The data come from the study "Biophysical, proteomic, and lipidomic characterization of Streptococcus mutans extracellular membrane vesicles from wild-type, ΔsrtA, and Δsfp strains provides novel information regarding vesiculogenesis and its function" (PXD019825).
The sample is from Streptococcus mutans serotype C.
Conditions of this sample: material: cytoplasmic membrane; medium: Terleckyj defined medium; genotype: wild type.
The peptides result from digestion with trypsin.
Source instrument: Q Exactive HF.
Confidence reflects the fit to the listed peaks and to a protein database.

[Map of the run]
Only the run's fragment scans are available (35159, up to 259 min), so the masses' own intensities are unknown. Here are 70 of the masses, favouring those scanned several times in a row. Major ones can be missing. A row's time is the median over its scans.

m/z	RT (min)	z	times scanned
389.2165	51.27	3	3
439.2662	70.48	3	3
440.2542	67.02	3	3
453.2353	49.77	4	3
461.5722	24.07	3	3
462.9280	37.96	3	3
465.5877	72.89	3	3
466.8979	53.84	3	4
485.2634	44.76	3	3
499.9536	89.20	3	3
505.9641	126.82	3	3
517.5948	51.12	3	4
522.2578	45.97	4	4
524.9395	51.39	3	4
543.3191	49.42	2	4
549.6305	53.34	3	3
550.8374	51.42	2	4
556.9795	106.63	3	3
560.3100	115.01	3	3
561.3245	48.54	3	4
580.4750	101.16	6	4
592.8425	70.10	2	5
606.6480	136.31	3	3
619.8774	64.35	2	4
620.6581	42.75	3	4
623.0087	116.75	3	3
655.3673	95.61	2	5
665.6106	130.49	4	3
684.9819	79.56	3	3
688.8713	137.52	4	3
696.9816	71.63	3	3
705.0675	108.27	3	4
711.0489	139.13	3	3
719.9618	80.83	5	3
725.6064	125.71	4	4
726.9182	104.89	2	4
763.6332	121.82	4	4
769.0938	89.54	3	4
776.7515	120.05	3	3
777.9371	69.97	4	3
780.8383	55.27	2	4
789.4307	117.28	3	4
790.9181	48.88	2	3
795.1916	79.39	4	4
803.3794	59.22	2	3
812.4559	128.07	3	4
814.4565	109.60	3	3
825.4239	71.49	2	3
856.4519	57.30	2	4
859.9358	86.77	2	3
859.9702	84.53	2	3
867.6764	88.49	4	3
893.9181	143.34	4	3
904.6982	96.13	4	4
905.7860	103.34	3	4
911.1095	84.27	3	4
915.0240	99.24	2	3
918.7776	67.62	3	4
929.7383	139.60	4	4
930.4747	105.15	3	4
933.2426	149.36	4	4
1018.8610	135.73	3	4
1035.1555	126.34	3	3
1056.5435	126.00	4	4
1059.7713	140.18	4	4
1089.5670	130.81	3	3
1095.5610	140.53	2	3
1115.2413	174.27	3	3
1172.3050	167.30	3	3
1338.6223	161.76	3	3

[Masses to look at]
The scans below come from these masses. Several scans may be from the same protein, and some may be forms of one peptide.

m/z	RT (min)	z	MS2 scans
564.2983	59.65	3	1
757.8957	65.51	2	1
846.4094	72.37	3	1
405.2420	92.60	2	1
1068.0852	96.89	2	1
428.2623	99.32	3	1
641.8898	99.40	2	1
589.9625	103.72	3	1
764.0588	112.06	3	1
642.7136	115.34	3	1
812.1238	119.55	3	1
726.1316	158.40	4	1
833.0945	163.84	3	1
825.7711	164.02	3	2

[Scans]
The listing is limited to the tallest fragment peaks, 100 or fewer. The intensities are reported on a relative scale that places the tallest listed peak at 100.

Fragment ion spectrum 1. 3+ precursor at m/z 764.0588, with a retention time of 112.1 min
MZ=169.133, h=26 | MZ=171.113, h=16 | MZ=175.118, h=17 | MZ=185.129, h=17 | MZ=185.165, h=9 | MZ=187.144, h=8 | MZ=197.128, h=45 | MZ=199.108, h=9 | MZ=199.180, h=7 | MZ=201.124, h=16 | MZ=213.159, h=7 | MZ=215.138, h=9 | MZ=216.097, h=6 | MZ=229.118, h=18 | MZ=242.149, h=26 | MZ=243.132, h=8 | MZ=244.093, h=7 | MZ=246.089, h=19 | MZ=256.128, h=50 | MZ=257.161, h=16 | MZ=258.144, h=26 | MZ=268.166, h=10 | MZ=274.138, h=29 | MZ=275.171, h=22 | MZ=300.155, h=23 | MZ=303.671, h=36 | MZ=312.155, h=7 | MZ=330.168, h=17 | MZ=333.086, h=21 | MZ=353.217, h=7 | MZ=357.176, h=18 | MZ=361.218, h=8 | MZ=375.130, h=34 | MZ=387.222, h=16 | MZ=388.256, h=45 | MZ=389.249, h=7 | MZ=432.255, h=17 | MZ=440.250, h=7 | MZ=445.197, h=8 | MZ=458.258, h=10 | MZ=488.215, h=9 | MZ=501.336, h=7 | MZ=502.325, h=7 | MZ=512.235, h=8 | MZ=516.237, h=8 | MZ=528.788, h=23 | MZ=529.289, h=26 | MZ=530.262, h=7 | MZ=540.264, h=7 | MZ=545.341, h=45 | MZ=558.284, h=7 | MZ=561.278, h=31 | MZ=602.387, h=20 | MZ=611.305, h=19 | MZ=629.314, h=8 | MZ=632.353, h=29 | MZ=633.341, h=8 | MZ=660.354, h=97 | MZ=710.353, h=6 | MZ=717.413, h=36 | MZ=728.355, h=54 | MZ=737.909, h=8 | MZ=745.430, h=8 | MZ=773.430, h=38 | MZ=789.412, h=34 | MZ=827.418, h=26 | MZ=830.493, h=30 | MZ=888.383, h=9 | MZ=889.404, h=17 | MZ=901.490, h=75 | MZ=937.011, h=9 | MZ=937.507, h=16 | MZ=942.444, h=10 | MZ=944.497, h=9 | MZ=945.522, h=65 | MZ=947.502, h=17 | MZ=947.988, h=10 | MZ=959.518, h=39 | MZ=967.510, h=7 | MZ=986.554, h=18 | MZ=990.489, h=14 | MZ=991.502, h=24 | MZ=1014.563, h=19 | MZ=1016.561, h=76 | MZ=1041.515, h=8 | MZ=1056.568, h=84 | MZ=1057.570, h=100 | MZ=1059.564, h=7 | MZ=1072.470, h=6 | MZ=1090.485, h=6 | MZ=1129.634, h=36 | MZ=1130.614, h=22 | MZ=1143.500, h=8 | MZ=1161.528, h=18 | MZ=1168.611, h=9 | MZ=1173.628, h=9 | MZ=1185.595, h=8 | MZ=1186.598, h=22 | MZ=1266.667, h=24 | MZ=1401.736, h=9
Candidates, best first: {"SSVLAC[Carbamidomethyl]GDVGSGALADLDTIIQK": "99%"}
Source protein: Probable phosphopantothenoylcysteine decarboxylase (coaC, Q54433)
Fragment ions: y9 at 1016.561; y8 at 945.522; b3-18 at 256.128; y3 at 388.256; y6 at 717.413; y10 at 1129.634; y7 at 830.493; b3 at 274.138; y2-17 at 258.144; internal GAL at 242.149; internal LAD at 300.155; y2 at 275.171; internal C[Carbamidomethyl]GD at 333.086; y5 at 602.387; b13 at 1161.528; internal LDT at 330.168; b9 at 889.404; b4 at 387.222; y2-18 at 257.161; b5 at 458.258; y14 at 1401.736; b13-18 at 1143.500; b5-18 at 440.250; y4 at 501.336; internal LDT-18 at 312.155; b12 at 1090.485; internal SGA at 216.097; b12-18 at 1072.470
Looks chimeric with: MNEIIKNFIEPGLEDLAVSR [z=3] - y1 at 175.118; b2 at 246.089; y3 at 361.218; b3 at 375.130; y4 at 432.255; b4 at 488.215; y5 at 545.341; y7 at 789.412; y9 at 959.518; y10 at 1056.568

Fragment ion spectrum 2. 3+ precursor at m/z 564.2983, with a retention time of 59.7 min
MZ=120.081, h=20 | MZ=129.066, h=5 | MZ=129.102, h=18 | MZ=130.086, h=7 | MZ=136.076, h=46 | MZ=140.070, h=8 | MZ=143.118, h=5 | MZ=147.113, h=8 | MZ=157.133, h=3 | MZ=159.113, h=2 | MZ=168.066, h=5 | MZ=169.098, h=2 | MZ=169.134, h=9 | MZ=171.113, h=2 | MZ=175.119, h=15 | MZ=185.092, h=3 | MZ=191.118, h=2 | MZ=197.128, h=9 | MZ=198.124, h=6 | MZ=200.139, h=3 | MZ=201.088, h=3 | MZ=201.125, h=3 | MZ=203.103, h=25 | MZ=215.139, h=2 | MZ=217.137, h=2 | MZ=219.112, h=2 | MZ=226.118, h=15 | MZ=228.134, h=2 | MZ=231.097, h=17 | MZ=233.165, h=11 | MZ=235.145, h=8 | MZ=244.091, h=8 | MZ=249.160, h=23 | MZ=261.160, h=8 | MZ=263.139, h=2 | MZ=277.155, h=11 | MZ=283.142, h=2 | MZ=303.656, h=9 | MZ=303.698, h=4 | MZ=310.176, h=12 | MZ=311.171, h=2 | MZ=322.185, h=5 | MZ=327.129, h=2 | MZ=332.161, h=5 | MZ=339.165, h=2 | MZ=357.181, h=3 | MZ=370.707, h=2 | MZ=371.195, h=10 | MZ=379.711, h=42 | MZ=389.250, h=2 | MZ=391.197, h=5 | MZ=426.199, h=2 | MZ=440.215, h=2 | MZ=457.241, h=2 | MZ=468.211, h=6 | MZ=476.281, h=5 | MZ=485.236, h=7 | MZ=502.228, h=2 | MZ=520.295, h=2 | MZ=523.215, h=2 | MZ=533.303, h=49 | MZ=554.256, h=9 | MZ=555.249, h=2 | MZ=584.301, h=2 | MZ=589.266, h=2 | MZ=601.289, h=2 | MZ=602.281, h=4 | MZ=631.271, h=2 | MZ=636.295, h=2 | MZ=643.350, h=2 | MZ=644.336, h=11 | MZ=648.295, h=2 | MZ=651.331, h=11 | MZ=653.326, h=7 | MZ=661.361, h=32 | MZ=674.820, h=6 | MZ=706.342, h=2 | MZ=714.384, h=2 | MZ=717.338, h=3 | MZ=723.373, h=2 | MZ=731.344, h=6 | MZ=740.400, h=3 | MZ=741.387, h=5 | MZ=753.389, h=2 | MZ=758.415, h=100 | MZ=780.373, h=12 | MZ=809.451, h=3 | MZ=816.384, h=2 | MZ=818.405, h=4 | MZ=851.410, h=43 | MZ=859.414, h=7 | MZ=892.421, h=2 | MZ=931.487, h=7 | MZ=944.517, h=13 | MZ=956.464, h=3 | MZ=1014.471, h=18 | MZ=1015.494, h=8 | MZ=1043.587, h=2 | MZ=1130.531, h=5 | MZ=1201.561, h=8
Candidates, best first: {"GAENLYVSVPQGTTVR": "99%"}
Source protein: GTPase Obg (obg, Q8DUU2)
Fragment ions: y7 at 758.415; y5 at 533.303; Imm-Y at 136.076; y7(2+) at 379.711; y6 at 661.361; internal TT at 203.103; internal LY-28 at 249.160; internal PQ at 226.118; y1 at 175.119; y9 at 944.517; y6-17 at 644.336; internal LY at 277.155; y7-17(2+) at 371.195; internal VP-28 at 169.134; internal VP at 197.128; internal EN at 244.091; internal YV-28 at 235.145; b5 at 485.236; b5-17 at 468.211; internal PQ-28 at 198.124; internal NLY at 391.197; y6-18(2+) at 322.185; b2 at 129.066; y4 at 476.281; y7-17 at 741.387; internal TT-18 at 185.092; internal NL-28 at 200.139; internal AE at 201.088; internal TV at 201.125; y7-18 at 740.400; b6 at 648.295; y7-18(2+) at 370.707; internal PQG at 283.142; y6-18 at 643.350; internal YV at 263.139; a5 at 457.241; internal PQGTTV at 584.301; b6-17 at 631.271; b8-18 at 816.384; internal NL at 228.134; y10 at 1043.587

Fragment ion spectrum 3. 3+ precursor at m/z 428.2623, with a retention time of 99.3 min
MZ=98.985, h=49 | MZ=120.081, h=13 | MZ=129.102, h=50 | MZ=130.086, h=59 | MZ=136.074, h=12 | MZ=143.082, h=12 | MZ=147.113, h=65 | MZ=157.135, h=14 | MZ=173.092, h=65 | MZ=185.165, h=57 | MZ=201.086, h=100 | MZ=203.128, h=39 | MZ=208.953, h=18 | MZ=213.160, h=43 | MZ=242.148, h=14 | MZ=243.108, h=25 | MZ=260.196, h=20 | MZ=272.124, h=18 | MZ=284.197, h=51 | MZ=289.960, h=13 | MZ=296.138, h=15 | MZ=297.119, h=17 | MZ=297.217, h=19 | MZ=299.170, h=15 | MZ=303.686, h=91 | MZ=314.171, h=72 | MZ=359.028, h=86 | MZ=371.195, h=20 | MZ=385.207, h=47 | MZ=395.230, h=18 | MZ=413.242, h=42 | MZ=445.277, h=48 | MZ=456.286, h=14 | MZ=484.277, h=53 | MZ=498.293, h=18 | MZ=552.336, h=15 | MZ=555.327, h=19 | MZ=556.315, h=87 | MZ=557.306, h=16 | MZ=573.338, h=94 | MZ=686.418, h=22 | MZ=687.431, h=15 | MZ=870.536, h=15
Candidates, best first: {"AELVALIQNAIK": "99%"}
Source protein: Nitroreductase family protein (IGS65_006525, A0AAX1K0X5)
Fragment ions: b2 at 201.086; y5 at 573.338; y5-17 at 556.315; b3 at 314.171; a2 at 173.092; y1 at 147.113; y1-17 at 130.086; internal LV-28 at 185.165; b5 at 484.277; internal LVA at 284.197; y1-18 at 129.102; y4 at 445.277; internal LV at 213.160; b4 at 413.242; internal QN at 243.108; y6 at 686.418; y2 at 260.196; b4-18 at 395.230; internal NAI at 299.170; y8 at 870.536; internal IQ at 242.148

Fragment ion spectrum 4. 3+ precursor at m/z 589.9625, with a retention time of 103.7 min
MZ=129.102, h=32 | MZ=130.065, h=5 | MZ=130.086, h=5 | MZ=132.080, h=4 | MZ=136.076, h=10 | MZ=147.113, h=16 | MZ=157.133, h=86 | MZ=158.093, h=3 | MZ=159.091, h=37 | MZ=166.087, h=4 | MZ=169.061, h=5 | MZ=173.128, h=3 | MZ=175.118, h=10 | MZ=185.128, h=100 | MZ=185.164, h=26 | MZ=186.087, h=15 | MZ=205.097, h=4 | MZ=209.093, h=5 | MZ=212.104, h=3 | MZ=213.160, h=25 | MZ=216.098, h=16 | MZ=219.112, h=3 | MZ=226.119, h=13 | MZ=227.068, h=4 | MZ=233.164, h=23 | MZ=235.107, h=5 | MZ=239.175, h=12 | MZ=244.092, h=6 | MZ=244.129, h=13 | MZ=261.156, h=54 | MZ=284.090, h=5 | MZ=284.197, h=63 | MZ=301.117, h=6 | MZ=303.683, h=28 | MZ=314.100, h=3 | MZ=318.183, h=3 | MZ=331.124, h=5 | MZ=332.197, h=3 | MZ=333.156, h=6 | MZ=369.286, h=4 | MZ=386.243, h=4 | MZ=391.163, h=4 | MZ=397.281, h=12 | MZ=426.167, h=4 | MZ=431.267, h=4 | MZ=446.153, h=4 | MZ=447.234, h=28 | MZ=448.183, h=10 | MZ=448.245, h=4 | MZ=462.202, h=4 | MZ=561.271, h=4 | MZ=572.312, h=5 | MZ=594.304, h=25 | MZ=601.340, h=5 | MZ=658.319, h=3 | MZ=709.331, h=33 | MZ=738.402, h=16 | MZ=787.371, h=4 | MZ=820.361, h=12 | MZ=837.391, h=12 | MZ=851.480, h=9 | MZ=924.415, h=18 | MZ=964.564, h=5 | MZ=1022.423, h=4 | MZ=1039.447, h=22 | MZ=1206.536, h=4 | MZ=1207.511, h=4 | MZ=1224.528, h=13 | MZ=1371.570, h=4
Candidates, best first: {"ALVLFGQDSQDFWNK": "99%"}
Source protein: Nitroreductase family protein (IGS65_006525, A0AAX1K0X5)
Fragment ions: b2 at 185.128; a2 at 157.133; b3 at 284.197; y2 at 261.156; Imm-W at 159.091; y5 at 709.331; y1-18 at 129.102; y3 at 447.234; internal LV-28 at 185.164; y4 at 594.304; internal LV at 213.160; y8 at 1039.447; y7 at 924.415; internal SQ at 216.098; y1 at 147.113; internal GQ at 186.087; y2-17 at 244.129; y10 at 1224.528; b4 at 397.281; y6-17 at 820.361; y6 at 837.391; internal FGQD at 448.183; internal FGQ at 333.156; internal QD at 244.092; internal QDS at 331.124; y1-17 at 130.086; internal FG at 205.097; internal DSQD at 446.153; y8-17 at 1022.423; y10-17 at 1207.511; a4 at 369.286; internal QDF at 391.163; internal GQ-28 at 158.093; internal LFG at 318.183
Looks chimeric with: KSDMPVEAIDYFLLHQANIR [z=4] - y1 at 175.118; b4 at 462.202; y5 at 601.340; b6 at 658.319; y6 at 738.402; y7 at 851.480; y8 at 964.564

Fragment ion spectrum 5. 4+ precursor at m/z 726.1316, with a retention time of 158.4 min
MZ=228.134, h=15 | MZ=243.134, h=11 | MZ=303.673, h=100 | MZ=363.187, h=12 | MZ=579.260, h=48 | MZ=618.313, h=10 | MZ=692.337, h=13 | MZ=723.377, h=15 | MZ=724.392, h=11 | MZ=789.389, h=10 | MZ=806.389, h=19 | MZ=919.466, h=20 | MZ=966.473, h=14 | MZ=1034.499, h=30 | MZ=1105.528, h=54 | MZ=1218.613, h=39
Candidates, best first: {"GLGSSSSVIVAGIELANQLADLNLTDSEK": "90%"}
Source protein: Homoserine kinase (thrB, Q8DUG4)
Fragment ions: y10 at 1105.528; y5 at 579.260; y11 at 1218.613; y9 at 1034.499; y8 at 919.466; y7 at 806.389; b3 at 228.134; y6 at 692.337; y3 at 363.187; internal IE at 243.134

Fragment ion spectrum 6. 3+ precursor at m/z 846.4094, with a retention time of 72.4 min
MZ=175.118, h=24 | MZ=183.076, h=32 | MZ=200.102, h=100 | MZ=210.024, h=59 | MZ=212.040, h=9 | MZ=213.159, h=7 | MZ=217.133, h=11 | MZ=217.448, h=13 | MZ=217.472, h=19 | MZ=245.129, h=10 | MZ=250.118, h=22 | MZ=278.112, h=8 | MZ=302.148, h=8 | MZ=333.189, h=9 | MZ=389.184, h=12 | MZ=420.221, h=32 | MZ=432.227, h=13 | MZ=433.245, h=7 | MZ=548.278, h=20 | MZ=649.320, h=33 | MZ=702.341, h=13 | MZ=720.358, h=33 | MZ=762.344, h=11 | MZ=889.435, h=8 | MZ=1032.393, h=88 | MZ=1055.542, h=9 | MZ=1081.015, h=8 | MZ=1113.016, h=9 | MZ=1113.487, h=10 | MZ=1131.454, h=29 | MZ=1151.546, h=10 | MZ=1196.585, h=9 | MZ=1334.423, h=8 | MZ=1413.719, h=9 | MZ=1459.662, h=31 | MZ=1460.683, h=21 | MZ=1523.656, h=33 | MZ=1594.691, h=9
Candidates, best first: {"AQIPFGSIEAPAGEKEFM[Oxidation]ADQER": "90%"}
Source protein: a variant or close relative of Nitroreductase family protein (IGS65_006525, A0AAX1K0X5)
Fragment ions: b2 at 200.102; y13 at 1523.656; b2-17 at 183.076; y1 at 175.118; y3 at 432.227; internal PFGS at 389.184; y13(2+) at 762.344; y14 at 1594.691; y20(2+) at 1113.016; internal PFG at 302.148; y20-64(2+) at 1081.015

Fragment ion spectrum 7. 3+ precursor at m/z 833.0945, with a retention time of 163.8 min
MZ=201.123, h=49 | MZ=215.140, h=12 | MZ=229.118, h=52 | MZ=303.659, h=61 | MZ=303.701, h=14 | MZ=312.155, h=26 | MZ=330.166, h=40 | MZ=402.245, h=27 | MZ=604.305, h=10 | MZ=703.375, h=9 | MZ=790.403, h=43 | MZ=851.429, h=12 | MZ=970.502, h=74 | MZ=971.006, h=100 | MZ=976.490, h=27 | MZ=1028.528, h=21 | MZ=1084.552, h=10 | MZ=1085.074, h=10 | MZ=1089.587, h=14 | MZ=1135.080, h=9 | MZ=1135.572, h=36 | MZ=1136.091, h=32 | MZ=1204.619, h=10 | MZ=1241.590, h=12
Candidates, best first: {"VETIDPLFTAIADLSVSVSDLNR, carrying a sodium ion in place of a proton (+21.982 Da) at an undetermined site": "40%", "something unlisted": "60%"}
Source protein: Uncharacterized protein (Q9ZA55), if the peptide is right
Fragment ions: b2 at 229.118; a2 at 201.123; b7 at 790.403; b3 at 330.166; y9 at 976.490; y3 at 402.245; b3-18 at 312.155; y10 at 1089.587; internal TI at 215.140; y11 at 1204.619; y5 at 604.305; y20(2+) at 1084.552; y6 at 703.375; y21(2+) at 1135.080

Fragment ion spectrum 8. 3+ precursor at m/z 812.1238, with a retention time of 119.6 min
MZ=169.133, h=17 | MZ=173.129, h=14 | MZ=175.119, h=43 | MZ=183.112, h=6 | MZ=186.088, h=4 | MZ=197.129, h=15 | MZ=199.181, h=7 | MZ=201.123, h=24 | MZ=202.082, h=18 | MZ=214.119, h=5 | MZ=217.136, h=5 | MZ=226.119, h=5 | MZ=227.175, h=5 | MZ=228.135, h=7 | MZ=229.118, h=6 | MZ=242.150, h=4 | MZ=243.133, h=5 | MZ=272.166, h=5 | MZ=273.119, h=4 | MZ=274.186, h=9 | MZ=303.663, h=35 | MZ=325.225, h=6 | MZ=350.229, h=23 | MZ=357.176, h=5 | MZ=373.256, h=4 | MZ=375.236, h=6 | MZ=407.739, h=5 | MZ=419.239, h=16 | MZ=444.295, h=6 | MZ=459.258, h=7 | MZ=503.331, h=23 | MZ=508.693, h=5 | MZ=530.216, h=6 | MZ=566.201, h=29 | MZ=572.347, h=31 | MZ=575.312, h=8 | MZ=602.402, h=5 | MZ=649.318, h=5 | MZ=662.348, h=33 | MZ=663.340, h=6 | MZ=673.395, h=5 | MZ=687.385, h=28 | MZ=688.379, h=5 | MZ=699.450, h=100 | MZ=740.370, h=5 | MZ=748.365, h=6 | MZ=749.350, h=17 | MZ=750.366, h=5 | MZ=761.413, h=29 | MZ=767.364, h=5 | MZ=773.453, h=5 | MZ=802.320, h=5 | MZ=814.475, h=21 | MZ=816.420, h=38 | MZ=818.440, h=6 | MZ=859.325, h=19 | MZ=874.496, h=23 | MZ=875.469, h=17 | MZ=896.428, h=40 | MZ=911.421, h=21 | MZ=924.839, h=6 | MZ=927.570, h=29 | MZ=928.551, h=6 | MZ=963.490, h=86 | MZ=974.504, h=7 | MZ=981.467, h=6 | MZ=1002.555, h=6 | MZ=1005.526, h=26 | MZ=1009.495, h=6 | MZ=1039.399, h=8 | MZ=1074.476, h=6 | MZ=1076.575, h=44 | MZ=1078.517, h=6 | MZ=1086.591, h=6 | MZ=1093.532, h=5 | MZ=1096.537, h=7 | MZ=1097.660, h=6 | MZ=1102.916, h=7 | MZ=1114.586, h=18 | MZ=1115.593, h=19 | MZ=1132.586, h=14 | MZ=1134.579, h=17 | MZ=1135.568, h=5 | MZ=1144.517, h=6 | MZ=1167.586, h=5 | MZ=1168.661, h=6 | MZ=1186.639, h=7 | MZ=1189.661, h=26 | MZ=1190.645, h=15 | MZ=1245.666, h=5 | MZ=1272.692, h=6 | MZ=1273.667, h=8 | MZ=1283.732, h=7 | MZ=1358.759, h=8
Candidates, best first: {"AKLESFAAGVGTILLFEDQAVVR": "90%"}
Source protein: Nitroreductase family protein (IGS65_006525, A0AAX1K0X5)
Fragment ions: y8 at 963.490; y9 at 1076.575; y1 at 175.119; y7 at 816.420; y5 at 572.347; y6 at 687.385; y10 at 1189.661; b17(2+) at 874.496; b12-17 at 1115.593; b12-18 at 1114.586; b9 at 875.469; b12 at 1132.586; y2 at 274.186; b14 at 1358.759; internal AGV at 228.135; b2-17 at 183.112; b8 at 818.440; y4 at 444.295; b13 at 1245.666; internal GVG at 214.119; y3 at 373.256
Looks chimeric with: YGNKDVAYYNLEMLVSATLDR [z=3] - y5 at 575.312; y6 at 662.348; b7 at 748.365; y7 at 761.413; b8 at 911.421; y10 at 1134.579

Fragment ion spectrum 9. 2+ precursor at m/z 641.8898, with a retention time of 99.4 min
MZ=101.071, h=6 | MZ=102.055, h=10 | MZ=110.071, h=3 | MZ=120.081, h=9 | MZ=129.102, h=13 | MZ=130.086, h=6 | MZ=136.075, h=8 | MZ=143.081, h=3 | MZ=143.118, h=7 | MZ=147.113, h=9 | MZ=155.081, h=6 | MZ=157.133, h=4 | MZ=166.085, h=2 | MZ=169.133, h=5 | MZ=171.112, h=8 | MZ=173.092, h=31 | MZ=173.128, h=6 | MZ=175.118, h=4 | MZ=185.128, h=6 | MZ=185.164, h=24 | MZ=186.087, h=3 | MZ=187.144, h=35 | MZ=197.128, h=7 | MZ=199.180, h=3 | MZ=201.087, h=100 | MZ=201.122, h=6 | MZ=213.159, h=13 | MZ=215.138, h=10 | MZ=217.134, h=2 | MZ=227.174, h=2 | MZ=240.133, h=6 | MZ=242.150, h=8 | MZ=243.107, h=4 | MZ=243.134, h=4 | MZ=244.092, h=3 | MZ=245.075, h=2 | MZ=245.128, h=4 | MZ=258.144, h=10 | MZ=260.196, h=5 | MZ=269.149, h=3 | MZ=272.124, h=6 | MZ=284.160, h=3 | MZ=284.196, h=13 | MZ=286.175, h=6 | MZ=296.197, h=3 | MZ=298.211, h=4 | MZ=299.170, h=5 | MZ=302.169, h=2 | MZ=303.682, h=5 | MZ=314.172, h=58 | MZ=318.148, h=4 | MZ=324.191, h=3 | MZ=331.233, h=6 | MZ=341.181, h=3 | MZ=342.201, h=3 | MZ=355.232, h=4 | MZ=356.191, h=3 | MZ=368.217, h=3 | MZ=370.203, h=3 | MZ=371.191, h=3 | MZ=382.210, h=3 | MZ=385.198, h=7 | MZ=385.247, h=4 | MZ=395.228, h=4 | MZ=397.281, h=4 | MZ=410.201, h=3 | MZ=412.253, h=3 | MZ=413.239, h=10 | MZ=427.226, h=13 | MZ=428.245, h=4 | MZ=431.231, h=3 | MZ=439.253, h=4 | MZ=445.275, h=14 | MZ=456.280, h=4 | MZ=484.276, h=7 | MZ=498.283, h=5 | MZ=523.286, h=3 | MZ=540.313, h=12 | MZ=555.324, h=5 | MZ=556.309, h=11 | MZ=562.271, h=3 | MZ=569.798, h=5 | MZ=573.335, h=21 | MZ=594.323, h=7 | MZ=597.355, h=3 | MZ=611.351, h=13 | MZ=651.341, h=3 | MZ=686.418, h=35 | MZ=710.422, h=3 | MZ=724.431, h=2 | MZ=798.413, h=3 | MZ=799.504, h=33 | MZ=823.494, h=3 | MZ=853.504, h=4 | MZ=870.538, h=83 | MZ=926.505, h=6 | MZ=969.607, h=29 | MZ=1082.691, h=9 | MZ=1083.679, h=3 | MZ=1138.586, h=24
The same neutral mass as scan 3, in a different charge state and at about the same time. Shared peaks include that scan's b4, b5, y1, y2, y4, y5, y6 and y8.
Candidates, best first: {"AELVALIQNAIK": "99%"}
Source protein: Nitroreductase family protein (IGS65_006525, A0AAX1K0X5)
Fragment ions: b2 at 201.087; y8 at 870.538; b3 at 314.172; y6 at 686.418; y7 at 799.504; a2 at 173.092; y9 at 969.607; internal LV-28 at 185.164; y5 at 573.335; y4 at 445.275; internal LVA at 284.196; y1-18 at 129.102; internal IQNA at 427.226; internal LV at 213.159; y5-17 at 556.309; b4 at 413.239; Imm-E at 102.055; y1 at 147.113; y10 at 1082.691; internal VA at 171.112; internal IQ at 242.150; internal VA-28 at 143.118; b5 at 484.276; y1-17 at 130.086; a3 at 286.175; internal AL at 185.128; Imm-Q at 101.071; y3 at 331.233; internal NAI at 299.170; y2 at 260.196; internal EL at 243.134; b4-18 at 395.228; a4 at 385.247; internal LVAL at 397.281; internal LIQ at 355.232; internal QN at 243.107; a5 at 456.280; internal AL-28 at 157.133; internal ALI at 298.211; b6 at 597.355; internal NA at 186.087; internal IQN at 356.191; internal ELV-18 at 324.191; internal LI-28 at 199.180; internal ELV at 342.201; internal LI at 227.174
Looks chimeric with: TLSLGVTIPDKFYELAR [z=3] - y1 at 175.118; b2 at 215.138; b3 at 302.169; y5 at 651.341; y6 at 798.413; y7 at 926.505; y9 at 1138.586

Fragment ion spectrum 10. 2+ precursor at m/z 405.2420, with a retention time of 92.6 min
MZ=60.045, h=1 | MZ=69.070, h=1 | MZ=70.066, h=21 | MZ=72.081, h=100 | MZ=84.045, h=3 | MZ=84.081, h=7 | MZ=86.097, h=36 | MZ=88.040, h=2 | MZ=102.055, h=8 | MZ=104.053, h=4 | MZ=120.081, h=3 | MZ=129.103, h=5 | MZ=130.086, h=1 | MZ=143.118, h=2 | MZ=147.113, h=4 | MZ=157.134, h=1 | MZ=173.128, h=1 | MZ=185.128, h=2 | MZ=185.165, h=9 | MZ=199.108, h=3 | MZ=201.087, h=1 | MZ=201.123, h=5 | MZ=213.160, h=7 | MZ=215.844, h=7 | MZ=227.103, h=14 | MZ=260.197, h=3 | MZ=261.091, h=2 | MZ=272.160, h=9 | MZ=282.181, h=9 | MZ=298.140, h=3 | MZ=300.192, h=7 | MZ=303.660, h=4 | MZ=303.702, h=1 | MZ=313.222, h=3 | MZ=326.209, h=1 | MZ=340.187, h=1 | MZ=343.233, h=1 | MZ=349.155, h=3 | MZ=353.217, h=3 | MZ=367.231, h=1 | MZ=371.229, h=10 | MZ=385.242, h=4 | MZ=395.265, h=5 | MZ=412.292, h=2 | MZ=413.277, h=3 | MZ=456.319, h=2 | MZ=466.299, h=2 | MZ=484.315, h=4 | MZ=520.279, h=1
Candidates, best first: none found

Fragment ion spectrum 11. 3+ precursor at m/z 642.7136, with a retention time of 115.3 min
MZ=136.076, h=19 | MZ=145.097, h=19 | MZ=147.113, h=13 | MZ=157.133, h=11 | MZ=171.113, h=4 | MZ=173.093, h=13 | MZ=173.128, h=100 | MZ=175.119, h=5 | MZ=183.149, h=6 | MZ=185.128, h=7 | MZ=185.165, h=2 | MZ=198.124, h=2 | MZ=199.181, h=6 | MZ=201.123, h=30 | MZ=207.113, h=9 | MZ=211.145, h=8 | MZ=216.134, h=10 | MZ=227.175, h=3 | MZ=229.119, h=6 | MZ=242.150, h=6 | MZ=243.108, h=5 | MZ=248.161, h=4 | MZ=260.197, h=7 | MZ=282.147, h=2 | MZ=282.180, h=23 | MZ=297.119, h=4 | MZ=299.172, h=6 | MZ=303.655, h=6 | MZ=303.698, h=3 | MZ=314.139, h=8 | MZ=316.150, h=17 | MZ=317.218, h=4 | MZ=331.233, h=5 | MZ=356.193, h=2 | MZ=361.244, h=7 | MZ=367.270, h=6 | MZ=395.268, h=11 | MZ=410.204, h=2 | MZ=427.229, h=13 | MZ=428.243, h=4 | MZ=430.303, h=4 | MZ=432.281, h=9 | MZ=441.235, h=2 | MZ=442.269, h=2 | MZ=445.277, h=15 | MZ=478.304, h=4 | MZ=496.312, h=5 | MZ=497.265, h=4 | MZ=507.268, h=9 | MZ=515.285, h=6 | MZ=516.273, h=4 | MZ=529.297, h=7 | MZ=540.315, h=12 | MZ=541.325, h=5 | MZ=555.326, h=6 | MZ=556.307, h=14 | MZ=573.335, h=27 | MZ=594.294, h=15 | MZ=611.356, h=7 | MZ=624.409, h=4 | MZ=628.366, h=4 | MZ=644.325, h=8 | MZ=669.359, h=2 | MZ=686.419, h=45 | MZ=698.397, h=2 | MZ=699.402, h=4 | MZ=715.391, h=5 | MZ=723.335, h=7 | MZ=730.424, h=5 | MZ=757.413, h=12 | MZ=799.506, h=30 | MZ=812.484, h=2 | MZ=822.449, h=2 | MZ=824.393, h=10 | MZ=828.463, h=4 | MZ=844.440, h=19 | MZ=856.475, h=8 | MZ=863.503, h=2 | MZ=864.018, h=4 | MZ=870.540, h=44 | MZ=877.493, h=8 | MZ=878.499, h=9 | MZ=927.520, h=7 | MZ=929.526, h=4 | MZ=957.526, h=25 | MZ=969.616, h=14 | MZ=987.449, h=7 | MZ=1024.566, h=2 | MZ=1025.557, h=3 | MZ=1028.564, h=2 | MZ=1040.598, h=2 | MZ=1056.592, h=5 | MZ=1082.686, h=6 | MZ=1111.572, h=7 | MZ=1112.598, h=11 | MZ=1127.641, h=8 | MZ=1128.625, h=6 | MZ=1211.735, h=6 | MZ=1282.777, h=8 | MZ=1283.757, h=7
Compared with scan 3, this peptide measures about 643.35 Da heavier. Recurring here: that scan's y1, y2, y4, y5, y6 and y8. Shifted by that mass: scan 3's b2 to 844.440 (b8 here), b3 to 957.526 (b9 here), b4 to 1056.592 (b10 here).
Candidates, best first: {"TVDLSKAELVALIQNAIK": "99%"}
Source protein: Nitroreductase family protein (IGS65_006525, A0AAX1K0X5)
Fragment ions: a2 at 173.128; y6 at 686.419; y8 at 870.540; y7 at 799.506; b2 at 201.123; y5 at 573.335; b9 at 957.526; b8 at 844.440; b3 at 316.150; y4 at 445.277; y5-17 at 556.307; y9 at 969.616; y1 at 147.113; internal IQNA at 427.229; internal AL-28 at 157.133; internal SK at 216.134; y12 at 1282.777; internal AL at 185.128; y2 at 260.197; internal IQ at 242.150; internal NAI at 299.172; y10 at 1082.686; internal DL at 229.119; y11 at 1211.735; internal LI-28 at 199.181; b10 at 1056.592; y3 at 331.233; internal QN at 243.108; b7 at 715.391; internal VA at 171.113; a9 at 929.526; internal LI at 227.175; internal IQN at 356.193; internal SK-18 at 198.124; y16(2+) at 863.503

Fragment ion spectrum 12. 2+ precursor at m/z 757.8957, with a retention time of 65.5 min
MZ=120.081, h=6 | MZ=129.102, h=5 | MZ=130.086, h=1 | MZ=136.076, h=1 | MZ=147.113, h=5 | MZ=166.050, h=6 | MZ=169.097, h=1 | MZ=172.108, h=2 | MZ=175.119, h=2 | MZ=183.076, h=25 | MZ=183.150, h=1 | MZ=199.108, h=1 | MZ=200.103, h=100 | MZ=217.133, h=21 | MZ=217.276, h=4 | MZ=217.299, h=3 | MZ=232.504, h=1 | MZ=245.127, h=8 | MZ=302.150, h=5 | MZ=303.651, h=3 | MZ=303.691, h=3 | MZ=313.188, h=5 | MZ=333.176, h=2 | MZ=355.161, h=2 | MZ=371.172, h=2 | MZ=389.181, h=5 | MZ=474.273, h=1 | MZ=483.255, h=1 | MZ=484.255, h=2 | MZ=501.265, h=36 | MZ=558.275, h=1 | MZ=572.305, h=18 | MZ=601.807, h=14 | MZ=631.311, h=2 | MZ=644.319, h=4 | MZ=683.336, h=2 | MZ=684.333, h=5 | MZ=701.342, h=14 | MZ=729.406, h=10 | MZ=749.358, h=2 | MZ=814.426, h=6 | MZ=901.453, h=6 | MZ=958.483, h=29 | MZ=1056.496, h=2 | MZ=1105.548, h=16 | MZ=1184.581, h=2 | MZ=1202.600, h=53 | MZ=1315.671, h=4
Candidates, best first: {"AQIPFGSIEAPAGEK": "99%"}
Source protein: Nitroreductase family protein (IGS65_006525, A0AAX1K0X5)
Fragment ions: b2 at 200.103; y12 at 1202.600; y5 at 501.265; y10 at 958.483; b2-17 at 183.076; internal PF-28 at 217.133; y6 at 572.305; y11 at 1105.548; y12(2+) at 601.807; y7 at 701.342; internal PF at 245.127; Imm-F at 120.081; y8 at 814.426; y9 at 901.453; b3 at 313.188; internal PFG at 302.150; internal PFGS at 389.181; y1-18 at 129.102; y1 at 147.113; b7-17 at 684.333; y13 at 1315.671; internal PAGE at 355.161; y12-18 at 1184.581; y7-18 at 683.336; a2 at 172.108; y3 at 333.176; internal PFGSIE at 631.311; y5-18 at 483.255; internal AP at 169.097; y1-17 at 130.086

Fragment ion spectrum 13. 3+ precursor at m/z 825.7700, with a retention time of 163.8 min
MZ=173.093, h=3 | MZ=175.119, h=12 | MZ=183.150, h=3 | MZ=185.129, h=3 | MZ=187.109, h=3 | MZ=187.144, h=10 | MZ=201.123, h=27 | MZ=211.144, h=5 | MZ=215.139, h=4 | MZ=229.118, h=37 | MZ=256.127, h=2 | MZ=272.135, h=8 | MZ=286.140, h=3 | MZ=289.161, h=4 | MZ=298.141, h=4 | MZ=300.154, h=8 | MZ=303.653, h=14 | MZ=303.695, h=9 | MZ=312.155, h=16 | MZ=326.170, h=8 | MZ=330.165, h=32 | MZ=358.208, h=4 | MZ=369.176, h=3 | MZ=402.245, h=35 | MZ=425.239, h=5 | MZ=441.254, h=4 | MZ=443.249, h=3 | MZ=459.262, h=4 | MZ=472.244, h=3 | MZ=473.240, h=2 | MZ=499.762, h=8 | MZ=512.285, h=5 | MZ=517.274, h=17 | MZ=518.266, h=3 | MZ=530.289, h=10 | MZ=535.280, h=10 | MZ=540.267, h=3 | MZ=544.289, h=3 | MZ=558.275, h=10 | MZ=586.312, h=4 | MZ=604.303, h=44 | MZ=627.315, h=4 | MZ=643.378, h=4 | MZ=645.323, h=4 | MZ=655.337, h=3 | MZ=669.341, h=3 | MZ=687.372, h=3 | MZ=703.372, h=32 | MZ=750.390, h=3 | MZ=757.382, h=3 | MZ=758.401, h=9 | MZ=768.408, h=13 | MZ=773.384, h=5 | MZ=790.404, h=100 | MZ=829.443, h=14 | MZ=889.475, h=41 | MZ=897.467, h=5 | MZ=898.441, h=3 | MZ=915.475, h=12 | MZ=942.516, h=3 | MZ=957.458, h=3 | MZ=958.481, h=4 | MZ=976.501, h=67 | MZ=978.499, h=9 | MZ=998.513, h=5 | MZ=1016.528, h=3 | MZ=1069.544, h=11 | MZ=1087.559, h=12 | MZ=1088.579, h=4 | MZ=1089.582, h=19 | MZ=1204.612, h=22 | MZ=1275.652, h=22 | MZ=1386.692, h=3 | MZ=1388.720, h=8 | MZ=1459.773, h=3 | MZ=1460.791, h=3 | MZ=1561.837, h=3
Candidates, best first: {"VETIDPLFTAIADLSVSVSDLNR": "99%"}
Source protein: Uncharacterized protein (Q9ZA55)
Fragment ions: y7 at 790.404; y9 at 976.501; y5 at 604.303; y8 at 889.475; b2 at 229.118; y3 at 402.245; b3 at 330.165; y6 at 703.372; a2 at 201.123; y12 at 1275.652; y11 at 1204.612; y10 at 1089.582; y4 at 517.274; b3-18 at 312.155; b7 at 768.408; b8 at 915.475; y1 at 175.119; b10 at 1087.559; b10-18 at 1069.544; internal TI-28 at 187.144; b5 at 558.275; y13 at 1388.720; y2-17 at 272.135; internal IDP at 326.170; internal IAD at 300.154; b9-18 at 998.513; b4-18 at 425.239; y7-17 at 773.384; internal PL at 211.144; b8-18 at 897.467; internal PLFTAI at 643.378; internal TI at 215.139; y2 at 289.161; internal PLFT at 459.262; internal AI at 185.129; b5-18 at 540.267; b9 at 1016.528; internal PL-28 at 183.150; y14 at 1459.773; internal TA at 173.093; b4 at 443.249; internal SV at 187.109; internal DPLF at 473.240

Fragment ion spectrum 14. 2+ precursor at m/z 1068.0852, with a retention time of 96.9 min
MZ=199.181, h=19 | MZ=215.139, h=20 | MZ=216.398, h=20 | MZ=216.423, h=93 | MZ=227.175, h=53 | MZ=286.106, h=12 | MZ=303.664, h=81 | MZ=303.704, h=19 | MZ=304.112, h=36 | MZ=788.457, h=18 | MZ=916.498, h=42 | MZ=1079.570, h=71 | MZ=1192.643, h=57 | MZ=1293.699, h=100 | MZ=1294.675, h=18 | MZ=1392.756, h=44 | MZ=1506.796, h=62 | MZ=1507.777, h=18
Candidates, best first: {"ILTSDVNVTLYQTNELLAK": "90%"}
Source protein: Uncharacterized protein (Q9ZA55)
Fragment ions: y11 at 1293.699; y9 at 1079.570; y13 at 1506.796; y10 at 1192.643; b2 at 227.175; y12 at 1392.756; y8 at 916.498; internal TSD at 304.112; internal LT at 215.139; a2 at 199.181; y7 at 788.457

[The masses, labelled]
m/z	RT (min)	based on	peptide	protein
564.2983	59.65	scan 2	GAENLYVSVPQGTTVR	obg
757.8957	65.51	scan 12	AQIPFGSIEAPAGEK	Nitroreductase family protein (A0AAX1K0X5)
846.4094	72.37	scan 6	AQIPFGSIEAPAGEKEFM[Oxidation]ADQER	a variant or close relative of Nitroreductase family protein (A0AAX1K0X5)
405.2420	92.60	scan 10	unknown	-
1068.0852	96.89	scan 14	ILTSDVNVTLYQTNELLAK	Uncharacterized protein (Q9ZA55)
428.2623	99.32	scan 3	AELVALIQNAIK	Nitroreductase family protein (A0AAX1K0X5)
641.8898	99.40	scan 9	AELVALIQNAIK	Nitroreductase family protein (A0AAX1K0X5)
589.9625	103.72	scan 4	ALVLFGQDSQDFWNK	Nitroreductase family protein (A0AAX1K0X5)
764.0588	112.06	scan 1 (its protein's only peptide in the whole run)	SSVLAC[Carbamidomethyl]GDVGSGALADLDTIIQK	coaC (rests on one peptide)
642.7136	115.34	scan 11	TVDLSKAELVALIQNAIK	Nitroreductase family protein (A0AAX1K0X5)
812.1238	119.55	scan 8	AKLESFAAGVGTILLFEDQAVVR	Nitroreductase family protein (A0AAX1K0X5)
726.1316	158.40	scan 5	GLGSSSSVIVAGIELANQLADLNLTDSEK	thrB
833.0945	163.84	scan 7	VETIDPLFTAIADLSVSVSDLNR, carrying a sodium ion in place of a proton (+21.982 Da) at an undetermined site (only a guess)	Uncharacterized protein (Q9ZA55), if the peptide is right
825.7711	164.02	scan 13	VETIDPLFTAIADLSVSVSDLNR	Uncharacterized protein (Q9ZA55)

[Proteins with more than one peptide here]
- Scans 3, 4, 6, 8, 9, 11 and 12: 6 peptides of Nitroreductase family protein (IGS65_006525, A0AAX1K0X5) or of its close relatives.
- Scans 13 and 14: 2 peptides of Uncharacterized protein (Q9ZA55). These scans cover residues 40-58 and 70-92 of its 131 residues. Scan 7 may belong here too.